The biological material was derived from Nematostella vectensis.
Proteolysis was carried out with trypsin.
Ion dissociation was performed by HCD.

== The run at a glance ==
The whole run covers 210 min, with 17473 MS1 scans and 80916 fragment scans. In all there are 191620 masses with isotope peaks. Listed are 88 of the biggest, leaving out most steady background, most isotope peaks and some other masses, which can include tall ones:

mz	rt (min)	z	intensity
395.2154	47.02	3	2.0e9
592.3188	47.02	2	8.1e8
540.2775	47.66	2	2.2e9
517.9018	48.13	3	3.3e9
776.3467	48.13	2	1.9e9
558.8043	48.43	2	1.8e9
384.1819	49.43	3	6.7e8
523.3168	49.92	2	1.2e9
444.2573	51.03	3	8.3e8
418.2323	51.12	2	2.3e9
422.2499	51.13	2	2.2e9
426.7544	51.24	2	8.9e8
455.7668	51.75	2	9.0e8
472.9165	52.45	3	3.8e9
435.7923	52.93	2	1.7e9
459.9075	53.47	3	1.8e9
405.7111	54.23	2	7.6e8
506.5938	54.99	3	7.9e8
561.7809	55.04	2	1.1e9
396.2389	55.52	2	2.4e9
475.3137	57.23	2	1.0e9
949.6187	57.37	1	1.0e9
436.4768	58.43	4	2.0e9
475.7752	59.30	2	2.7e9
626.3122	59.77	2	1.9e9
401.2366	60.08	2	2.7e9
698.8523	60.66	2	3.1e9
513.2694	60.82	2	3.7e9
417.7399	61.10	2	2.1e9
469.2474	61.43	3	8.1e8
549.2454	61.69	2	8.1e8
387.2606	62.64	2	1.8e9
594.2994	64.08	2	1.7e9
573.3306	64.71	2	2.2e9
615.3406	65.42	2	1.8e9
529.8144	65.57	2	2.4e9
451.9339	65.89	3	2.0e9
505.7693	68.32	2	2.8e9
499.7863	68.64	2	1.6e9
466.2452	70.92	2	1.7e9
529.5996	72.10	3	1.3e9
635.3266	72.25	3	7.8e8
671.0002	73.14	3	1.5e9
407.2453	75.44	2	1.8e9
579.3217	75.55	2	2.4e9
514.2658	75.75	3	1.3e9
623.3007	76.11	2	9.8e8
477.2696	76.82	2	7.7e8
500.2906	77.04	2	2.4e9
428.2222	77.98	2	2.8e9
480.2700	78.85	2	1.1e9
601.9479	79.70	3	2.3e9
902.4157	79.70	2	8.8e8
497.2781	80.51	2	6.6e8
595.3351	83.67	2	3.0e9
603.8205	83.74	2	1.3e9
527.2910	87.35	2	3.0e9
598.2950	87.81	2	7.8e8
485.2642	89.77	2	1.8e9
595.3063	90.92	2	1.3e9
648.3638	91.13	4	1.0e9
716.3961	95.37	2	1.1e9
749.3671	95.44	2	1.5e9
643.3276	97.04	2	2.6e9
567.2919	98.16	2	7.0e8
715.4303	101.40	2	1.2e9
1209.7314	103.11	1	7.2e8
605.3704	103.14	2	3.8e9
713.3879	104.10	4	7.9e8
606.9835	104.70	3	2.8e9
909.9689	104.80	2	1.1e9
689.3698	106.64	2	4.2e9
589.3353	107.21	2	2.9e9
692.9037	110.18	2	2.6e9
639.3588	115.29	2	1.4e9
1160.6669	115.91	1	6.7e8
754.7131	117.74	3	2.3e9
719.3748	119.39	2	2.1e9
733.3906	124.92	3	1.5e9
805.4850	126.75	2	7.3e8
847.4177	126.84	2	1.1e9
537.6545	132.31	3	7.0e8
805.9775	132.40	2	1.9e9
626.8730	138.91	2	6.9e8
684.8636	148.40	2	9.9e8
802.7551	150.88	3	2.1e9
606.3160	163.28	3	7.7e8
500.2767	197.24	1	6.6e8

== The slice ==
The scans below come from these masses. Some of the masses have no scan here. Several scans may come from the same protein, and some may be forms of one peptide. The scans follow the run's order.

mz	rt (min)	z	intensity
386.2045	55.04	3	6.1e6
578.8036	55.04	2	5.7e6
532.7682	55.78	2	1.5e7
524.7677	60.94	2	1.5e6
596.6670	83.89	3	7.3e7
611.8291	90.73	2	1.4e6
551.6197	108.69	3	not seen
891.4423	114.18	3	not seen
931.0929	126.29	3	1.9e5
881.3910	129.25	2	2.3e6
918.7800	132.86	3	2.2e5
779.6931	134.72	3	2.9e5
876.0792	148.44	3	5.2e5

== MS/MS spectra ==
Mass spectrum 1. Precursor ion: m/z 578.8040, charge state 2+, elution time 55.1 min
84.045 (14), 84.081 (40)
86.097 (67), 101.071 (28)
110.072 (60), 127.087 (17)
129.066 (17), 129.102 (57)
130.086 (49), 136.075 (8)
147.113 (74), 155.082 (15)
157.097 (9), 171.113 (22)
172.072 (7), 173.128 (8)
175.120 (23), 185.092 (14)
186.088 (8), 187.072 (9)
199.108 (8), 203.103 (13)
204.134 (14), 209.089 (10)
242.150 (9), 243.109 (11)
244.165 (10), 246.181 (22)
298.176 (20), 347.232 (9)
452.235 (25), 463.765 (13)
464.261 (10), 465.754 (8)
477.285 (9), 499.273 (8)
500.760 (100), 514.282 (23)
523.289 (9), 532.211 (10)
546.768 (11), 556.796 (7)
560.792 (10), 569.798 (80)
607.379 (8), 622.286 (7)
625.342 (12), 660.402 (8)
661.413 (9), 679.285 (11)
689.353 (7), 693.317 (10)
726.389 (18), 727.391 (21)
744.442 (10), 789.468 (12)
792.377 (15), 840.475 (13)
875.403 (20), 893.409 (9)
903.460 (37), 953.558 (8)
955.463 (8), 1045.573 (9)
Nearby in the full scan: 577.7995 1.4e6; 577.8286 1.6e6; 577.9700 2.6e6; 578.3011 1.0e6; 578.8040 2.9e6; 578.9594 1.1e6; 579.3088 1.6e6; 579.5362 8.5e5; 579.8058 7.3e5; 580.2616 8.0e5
Candidates:
#1 VGPPIASC[Carbamidomethyl]EVK [0.90]
#2 EPGEHFLTVK [0.05]
Assignments, assuming the first: imm E-H2O at 84.045, imm K-NH3 at 84.081, imm L/I at 86.097, int(GP-CO) at 127.087, a2 at 129.102, y1-NH3 at 130.086, y1 at 147.113, int(GP) at 155.082, b2 at 157.097, y2 at 246.181, y8++ at 452.235, y9++ at 500.760, precursor-H2O++ at 569.798, y5 at 622.286, y6 at 693.317, y8 at 903.460

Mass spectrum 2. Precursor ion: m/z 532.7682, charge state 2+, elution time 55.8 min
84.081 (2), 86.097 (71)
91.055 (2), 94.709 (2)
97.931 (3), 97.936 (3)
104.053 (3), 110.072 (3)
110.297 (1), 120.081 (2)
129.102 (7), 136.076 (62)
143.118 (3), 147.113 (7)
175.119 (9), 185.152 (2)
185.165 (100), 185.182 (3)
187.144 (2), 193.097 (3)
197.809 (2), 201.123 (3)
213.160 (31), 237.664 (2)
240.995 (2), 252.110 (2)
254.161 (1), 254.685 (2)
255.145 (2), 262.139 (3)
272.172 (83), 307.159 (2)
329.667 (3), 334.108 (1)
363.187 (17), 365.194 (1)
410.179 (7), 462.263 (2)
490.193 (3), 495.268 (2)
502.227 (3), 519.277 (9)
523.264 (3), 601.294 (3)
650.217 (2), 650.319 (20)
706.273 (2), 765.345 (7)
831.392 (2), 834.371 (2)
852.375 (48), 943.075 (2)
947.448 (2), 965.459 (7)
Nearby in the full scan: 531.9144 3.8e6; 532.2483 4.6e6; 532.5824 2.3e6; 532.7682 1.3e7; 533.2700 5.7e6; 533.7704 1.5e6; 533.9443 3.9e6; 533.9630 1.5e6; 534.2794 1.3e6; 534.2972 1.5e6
Candidates:
#1 VLLDNM[Oxidation]ESK [0.95]
Assignments: imm K-NH3 at 84.081, imm L/I at 86.097, imm M at 104.053, y1-H2O at 129.102, y1 at 147.113, a2 at 185.165, b2 at 213.160, y3 at 363.187, int(LDNM[Oxidation]) at 490.193, b7 at 831.392, y7-H2O at 834.371, y7 at 852.375, y8-H2O at 947.448, y8 at 965.459

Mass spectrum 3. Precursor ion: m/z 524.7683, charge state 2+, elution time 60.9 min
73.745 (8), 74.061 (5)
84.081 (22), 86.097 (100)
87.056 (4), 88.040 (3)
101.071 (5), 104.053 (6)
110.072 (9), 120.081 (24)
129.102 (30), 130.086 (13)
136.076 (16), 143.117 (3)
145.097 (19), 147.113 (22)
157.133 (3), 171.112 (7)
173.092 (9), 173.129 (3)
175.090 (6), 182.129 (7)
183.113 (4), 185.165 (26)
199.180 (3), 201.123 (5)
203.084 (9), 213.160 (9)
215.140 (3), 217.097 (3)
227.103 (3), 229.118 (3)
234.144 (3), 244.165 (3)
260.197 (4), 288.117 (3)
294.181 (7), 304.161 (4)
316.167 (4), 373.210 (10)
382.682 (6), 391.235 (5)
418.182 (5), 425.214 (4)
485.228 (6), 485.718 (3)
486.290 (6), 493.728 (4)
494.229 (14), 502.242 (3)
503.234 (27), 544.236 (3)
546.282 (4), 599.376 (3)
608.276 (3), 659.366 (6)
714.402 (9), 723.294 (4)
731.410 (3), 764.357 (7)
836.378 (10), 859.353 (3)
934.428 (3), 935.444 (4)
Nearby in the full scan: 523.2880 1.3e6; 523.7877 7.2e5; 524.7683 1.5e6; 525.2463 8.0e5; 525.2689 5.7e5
Compared with scan 2, the neutral mass is about 16.00 Da lighter. The peaks in common include that scan's b2 and y1. Moved by the same mass: that scan's y7 to 836.378.
Candidates:
#1 VLLDNMESK [0.90]
Assignments: imm K-NH3 at 84.081, imm L/I at 86.097, imm N at 87.056, imm D at 88.040, imm M at 104.053, y1-H2O at 129.102, y1-NH3 at 130.086, y1 at 147.113, a2 at 185.165, b2 at 213.160, y2 at 234.144, y4 at 494.229, y5 at 608.276, y6 at 723.294, y7 at 836.378

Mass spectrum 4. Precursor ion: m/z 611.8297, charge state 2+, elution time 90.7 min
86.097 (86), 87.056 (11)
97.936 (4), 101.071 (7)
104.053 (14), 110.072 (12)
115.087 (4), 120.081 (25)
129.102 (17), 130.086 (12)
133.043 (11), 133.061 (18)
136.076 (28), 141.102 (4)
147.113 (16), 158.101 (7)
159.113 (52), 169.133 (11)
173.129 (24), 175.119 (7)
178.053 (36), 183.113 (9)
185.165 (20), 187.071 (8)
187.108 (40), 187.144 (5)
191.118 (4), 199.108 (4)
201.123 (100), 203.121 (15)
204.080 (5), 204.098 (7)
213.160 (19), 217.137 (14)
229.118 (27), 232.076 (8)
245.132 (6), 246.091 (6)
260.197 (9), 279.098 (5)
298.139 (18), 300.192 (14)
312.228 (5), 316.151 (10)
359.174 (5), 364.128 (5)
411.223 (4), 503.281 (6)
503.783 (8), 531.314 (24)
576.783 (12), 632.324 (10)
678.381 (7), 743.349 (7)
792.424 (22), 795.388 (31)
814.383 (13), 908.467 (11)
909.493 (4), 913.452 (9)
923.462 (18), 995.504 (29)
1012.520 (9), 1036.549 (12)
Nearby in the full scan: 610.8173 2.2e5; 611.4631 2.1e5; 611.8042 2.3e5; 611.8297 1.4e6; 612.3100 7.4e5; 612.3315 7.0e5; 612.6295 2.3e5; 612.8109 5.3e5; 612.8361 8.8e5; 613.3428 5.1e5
Candidates:
#1 SVLMNFPSSIK [0.99]
Assignments: imm L/I at 86.097, imm N at 87.056, imm M at 104.053, imm F at 120.081, y1-H2O at 129.102, y1-NH3 at 130.086, y1 at 147.113, a2 at 159.113, b2 at 187.108, y2 at 260.197, b3 at 300.192, int(LMN) at 359.174, y5 at 531.314, y6 at 678.381, y7 at 792.424, y8 at 923.462, y9 at 1036.549

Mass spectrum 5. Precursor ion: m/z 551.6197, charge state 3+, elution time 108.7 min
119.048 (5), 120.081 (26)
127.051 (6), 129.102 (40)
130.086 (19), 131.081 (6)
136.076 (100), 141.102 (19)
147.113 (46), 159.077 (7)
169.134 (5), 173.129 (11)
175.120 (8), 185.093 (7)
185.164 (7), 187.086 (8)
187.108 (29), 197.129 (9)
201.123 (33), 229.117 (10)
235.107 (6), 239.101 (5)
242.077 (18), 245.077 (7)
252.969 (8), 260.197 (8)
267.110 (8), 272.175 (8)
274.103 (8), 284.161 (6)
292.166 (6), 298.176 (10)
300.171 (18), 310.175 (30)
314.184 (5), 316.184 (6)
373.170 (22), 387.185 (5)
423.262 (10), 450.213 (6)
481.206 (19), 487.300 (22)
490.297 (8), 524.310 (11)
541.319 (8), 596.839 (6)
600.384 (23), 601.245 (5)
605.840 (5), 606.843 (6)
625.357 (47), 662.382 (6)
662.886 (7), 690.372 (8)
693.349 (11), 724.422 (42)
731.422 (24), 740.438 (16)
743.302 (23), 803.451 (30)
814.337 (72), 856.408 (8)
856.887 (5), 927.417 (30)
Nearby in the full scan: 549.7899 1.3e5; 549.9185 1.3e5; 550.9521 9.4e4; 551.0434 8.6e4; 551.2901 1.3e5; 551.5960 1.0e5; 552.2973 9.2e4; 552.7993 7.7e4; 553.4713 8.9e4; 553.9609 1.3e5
Candidates:
#1 DVEHFDALVTTLYK as its M+2 isotope [0.99]
Assignments: imm F at 120.081, y1-H2O at 129.102, y1-NH3 at 130.086, imm Y at 136.076, y1 at 147.113, int(VT-CO) at 173.129, a2 at 187.108, int(VT) at 201.123, int(VE) at 229.117, int(EH) at 267.110, y2-H2O at 292.166, y2 at 310.175, y3 at 423.262, b4 at 481.206, y4 at 524.310, y5 at 625.357, y6 at 724.422, b6 at 743.302, b7 at 814.337, b8 at 927.417

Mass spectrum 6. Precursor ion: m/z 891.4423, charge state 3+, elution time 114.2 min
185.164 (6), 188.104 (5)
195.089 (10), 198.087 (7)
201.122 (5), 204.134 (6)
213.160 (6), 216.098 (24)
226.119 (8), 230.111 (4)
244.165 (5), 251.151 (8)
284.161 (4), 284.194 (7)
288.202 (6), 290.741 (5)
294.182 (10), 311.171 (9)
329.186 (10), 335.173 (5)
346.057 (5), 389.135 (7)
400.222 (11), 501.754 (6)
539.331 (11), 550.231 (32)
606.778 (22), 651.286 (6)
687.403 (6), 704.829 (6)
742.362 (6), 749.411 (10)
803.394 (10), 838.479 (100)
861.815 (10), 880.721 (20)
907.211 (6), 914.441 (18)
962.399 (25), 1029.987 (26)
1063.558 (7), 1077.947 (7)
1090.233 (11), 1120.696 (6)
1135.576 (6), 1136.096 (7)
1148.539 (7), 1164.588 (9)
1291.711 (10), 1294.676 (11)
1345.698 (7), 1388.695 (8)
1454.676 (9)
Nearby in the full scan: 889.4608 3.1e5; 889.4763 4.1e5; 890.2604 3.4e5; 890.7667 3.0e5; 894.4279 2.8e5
Candidates:
#1 HGNEDYVFHLLTGYADPPAGVEIR as its M+2 isotope [0.90]
Assignments: b2 at 195.089, int(PAG) at 226.119, y2 at 288.202, y3-NH3 at 400.222, b9++ at 550.231, b10++ at 606.778, b12-H2O++ at 704.829, b13++ at 742.362, y8 at 838.479, b8 at 962.399, y13 at 1345.698

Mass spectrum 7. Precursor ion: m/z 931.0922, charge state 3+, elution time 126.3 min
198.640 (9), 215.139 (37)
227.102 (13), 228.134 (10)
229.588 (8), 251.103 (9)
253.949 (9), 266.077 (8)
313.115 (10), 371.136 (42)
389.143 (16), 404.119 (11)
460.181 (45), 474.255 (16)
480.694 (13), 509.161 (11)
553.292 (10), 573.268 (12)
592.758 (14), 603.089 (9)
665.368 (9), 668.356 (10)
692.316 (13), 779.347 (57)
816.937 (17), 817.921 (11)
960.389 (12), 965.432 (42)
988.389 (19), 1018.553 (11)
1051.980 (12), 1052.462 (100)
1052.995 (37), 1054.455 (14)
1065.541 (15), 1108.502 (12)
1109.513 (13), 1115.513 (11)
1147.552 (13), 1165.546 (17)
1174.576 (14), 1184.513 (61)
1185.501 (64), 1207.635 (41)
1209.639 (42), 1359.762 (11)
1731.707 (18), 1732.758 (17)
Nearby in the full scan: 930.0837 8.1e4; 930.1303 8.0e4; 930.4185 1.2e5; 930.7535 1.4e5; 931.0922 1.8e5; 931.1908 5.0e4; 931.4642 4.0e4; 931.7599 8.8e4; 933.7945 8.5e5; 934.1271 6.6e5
Candidates:
#1 SLGFFLQC[Carbamidomethyl]NPETETLSWSC[Carbamidomethyl]QASAR as its M+2 isotope [0.55]
#2 SLGFFLQC[Carbamidomethyl]N[Deamidated]PETETLSWSC[Carbamidomethyl]QASAR as its M+1 isotope [0.25]
#3 SLGFFLQ[Deamidated]C[Carbamidomethyl]NPETETLSWSC[Carbamidomethyl]QASAR as its M+1 isotope [0.05]
Assignments, assuming the first: b6 at 665.368, y6 at 692.316, y7 at 779.347, y8 at 965.432, y9 at 1052.462, y18-NH3++ at 1054.455, y10 at 1165.546

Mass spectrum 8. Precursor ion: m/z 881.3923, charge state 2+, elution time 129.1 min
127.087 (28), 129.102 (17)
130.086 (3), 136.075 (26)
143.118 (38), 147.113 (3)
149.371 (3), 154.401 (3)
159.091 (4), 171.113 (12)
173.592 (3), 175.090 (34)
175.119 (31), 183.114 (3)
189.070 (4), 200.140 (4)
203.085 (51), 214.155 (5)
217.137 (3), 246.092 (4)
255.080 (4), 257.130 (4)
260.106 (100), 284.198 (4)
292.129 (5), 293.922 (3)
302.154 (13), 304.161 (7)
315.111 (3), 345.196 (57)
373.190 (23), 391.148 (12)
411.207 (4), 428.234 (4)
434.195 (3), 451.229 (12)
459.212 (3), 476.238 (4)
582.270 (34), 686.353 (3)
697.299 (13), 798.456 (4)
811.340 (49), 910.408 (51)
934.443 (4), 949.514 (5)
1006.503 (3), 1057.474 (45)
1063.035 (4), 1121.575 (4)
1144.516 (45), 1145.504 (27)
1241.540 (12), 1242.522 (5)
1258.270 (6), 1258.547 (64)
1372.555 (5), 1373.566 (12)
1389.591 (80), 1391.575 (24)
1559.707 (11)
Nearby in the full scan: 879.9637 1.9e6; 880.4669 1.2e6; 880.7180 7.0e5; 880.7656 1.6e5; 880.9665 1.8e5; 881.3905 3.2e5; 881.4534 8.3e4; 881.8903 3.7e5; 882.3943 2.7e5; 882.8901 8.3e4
Candidates:
#1 AMGIMNSFVNDMFER [0.99]
Assignments: int(GI-CO) at 143.118, int(GI) at 171.113, a2 at 175.090, y1 at 175.119, int(MG) at 189.070, b2 at 203.085, int(MN) at 246.092, b3 at 260.106, int(MGI) at 302.154, y2 at 304.161, a4 at 345.196, b4 at 373.190, y3 at 451.229, y4 at 582.270, y5 at 697.299, y6 at 811.340, y7 at 910.408, y8 at 1057.474, y9 at 1144.516, y10 at 1258.547, y11-NH3 at 1372.555, y11 at 1389.591, y13 at 1559.707

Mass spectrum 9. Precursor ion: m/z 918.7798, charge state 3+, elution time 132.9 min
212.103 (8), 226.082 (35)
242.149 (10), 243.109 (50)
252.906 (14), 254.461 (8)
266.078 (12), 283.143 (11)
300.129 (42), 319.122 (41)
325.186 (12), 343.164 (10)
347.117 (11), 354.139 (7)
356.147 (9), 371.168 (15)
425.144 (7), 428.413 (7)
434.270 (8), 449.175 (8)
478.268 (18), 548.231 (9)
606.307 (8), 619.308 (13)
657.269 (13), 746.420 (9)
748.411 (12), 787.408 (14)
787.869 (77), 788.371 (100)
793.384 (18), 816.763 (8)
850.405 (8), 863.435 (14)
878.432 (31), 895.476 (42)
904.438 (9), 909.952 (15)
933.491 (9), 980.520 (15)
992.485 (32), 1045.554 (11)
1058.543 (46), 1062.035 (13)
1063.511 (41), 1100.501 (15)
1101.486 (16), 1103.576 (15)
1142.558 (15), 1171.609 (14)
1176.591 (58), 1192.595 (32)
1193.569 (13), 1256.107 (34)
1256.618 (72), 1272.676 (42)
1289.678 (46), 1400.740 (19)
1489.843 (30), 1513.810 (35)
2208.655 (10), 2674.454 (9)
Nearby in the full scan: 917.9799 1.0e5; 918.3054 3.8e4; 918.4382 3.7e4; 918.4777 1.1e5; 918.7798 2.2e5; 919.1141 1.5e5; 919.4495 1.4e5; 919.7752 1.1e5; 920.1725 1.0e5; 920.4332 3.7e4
Candidates:
#1 NQGATC[Carbamidomethyl]YMNSLLQTLYFTC[Carbamidomethyl]ALRK as its M+1 isotope [0.80]
#2 NQGATC[Carbamidomethyl]YMN[Deamidated]SLLQTLYFTC[Carbamidomethyl]ALRK [0.10]
Assignments, assuming the first: b2-NH3 at 226.082, b2 at 243.109, b3 at 300.129, b4-NH3 at 354.139, b4 at 371.168, int(TC[Carbamidomethyl]Y) at 425.144, y6 at 748.411, y7 at 895.476, y8 at 1058.543, y9 at 1171.609, y21++ at 1256.107, y21++ iso1 at 1256.618, y10 at 1272.676, y11 at 1400.740, y12 at 1513.810

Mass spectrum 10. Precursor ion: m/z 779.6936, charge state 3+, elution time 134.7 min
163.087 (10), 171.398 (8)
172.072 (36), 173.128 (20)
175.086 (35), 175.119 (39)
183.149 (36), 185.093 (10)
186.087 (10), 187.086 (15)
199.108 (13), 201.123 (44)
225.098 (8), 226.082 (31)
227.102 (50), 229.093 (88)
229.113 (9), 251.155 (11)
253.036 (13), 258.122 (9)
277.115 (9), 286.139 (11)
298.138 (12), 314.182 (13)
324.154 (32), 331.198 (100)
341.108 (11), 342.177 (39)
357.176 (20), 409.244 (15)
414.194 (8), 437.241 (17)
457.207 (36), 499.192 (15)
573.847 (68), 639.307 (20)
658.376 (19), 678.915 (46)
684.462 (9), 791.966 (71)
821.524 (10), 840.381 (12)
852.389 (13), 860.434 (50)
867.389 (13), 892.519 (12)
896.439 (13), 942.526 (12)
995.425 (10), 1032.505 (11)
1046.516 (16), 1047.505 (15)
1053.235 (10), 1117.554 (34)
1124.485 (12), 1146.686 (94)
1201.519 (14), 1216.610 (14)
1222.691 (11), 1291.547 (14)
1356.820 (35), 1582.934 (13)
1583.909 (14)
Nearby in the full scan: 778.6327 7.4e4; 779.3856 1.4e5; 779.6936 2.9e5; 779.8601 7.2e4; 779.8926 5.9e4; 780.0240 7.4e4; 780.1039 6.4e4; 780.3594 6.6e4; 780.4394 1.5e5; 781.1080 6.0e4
Candidates:
#1 ENDWGFSHFVAWSDVLDPSK as its M+1 isotope [0.90]
Assignments: b2-H2O at 226.082, y3 at 331.198, b3-H2O at 341.108, y6 at 658.376, y8 at 860.434, y16++ at 896.439, y9 at 1046.516, y10 at 1117.554, b10-H2O at 1201.519, y11 at 1216.610

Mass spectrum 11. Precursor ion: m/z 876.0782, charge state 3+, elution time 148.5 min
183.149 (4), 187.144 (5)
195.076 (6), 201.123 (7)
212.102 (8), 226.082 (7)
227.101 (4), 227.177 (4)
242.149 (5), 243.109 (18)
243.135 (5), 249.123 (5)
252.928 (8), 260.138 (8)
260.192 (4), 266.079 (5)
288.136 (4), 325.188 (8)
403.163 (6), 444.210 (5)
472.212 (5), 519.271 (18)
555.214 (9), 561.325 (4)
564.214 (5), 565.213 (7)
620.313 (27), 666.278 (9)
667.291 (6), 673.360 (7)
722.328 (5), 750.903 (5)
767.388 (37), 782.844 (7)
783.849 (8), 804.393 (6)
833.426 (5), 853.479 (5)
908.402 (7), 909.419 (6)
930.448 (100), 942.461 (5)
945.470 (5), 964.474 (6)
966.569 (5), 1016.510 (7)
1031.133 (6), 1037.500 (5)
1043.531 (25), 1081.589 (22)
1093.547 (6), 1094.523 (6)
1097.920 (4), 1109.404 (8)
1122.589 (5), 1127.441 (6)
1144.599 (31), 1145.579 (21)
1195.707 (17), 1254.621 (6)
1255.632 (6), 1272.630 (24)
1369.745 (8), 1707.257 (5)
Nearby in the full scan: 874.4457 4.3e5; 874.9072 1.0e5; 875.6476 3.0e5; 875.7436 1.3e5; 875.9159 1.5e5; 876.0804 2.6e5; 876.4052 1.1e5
Candidates:
#1 NQGATC[Carbamidomethyl]YMNSLLQTLYFTC[Carbamidomethyl]ALR as its M+1 isotope [0.90]
Assignments: int(SL) at 201.123, b2-NH3 at 226.082, int(LL) at 227.177, int(LQ) at 242.149, b2 at 243.109, int(FT) at 249.123, y4++ at 260.138, b5 at 472.212, y4 at 519.271, y5 at 620.313, y6 at 767.388, y7 at 930.448, y8 at 1043.531, b10-H2O at 1109.404, b10 at 1127.441, y9 at 1144.599, y10-H2O at 1254.621, y10-NH3 at 1255.632, y10 at 1272.630

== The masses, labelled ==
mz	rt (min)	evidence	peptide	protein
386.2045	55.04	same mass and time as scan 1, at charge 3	VGPPIASC[Carbamidomethyl]EVK	long-chain-fatty-acid--CoA ligase (A7T2D4)
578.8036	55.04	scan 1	VGPPIASC[Carbamidomethyl]EVK	long-chain-fatty-acid--CoA ligase (A7T2D4)
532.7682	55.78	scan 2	VLLDNM[Oxidation]ESK	Ubiquitin carboxyl-terminal hydrolase 7 (A7SNG8)
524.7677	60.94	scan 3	VLLDNMESK	Ubiquitin carboxyl-terminal hydrolase 7 (A7SNG8)
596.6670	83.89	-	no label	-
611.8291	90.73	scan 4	SVLMNFPSSIK	long-chain-fatty-acid--CoA ligase (A7T2D4)
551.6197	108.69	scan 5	DVEHFDALVTTLYK as its M+2 isotope	long-chain-fatty-acid--CoA ligase (A7T2D4)
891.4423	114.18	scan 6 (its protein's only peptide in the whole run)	HGNEDYVFHLLTGYADPPAGVEIR as its M+2 isotope	Cytochrome c domain-containing protein (A7T224) (rests on one peptide)
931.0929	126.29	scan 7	SLGFFLQC[Carbamidomethyl]NPETETLSWSC[Carbamidomethyl]QASAR as its M+2 isotope (uncertain)	Ubiquitin carboxyl-terminal hydrolase 7 (A7SNG8)
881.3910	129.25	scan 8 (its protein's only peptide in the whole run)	AMGIMNSFVNDMFER	Histone H2B (A7RYP9) (rests on one peptide)
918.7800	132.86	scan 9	NQGATC[Carbamidomethyl]YMNSLLQTLYFTC[Carbamidomethyl]ALRK as its M+1 isotope (uncertain)	Ubiquitin carboxyl-terminal hydrolase 7 (A7SNG8)
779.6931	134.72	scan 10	ENDWGFSHFVAWSDVLDPSK as its M+1 isotope	Ubiquitin carboxyl-terminal hydrolase 7 (A7SNG8)
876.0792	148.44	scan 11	NQGATC[Carbamidomethyl]YMNSLLQTLYFTC[Carbamidomethyl]ALR as its M+1 isotope	Ubiquitin carboxyl-terminal hydrolase 7 (A7SNG8)

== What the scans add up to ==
- Scans 1, 4 and 5: 3 peptides of long-chain-fatty-acid--CoA ligase (NEMVEDRAFT_v1g195566, A7T2D4). These scans cover residues 59-72, 231-241 and 486-496 of its 708 residues.
- Scans 2, 3, 7, 9, 10 and 11: 5 peptides of Ubiquitin carboxyl-terminal hydrolase 7 (NEMVEDRAFT_v1g172482, A7SNG8). These scans cover residues 97-120, 145-164, 201-223 and 285-293 of its 1082 residues.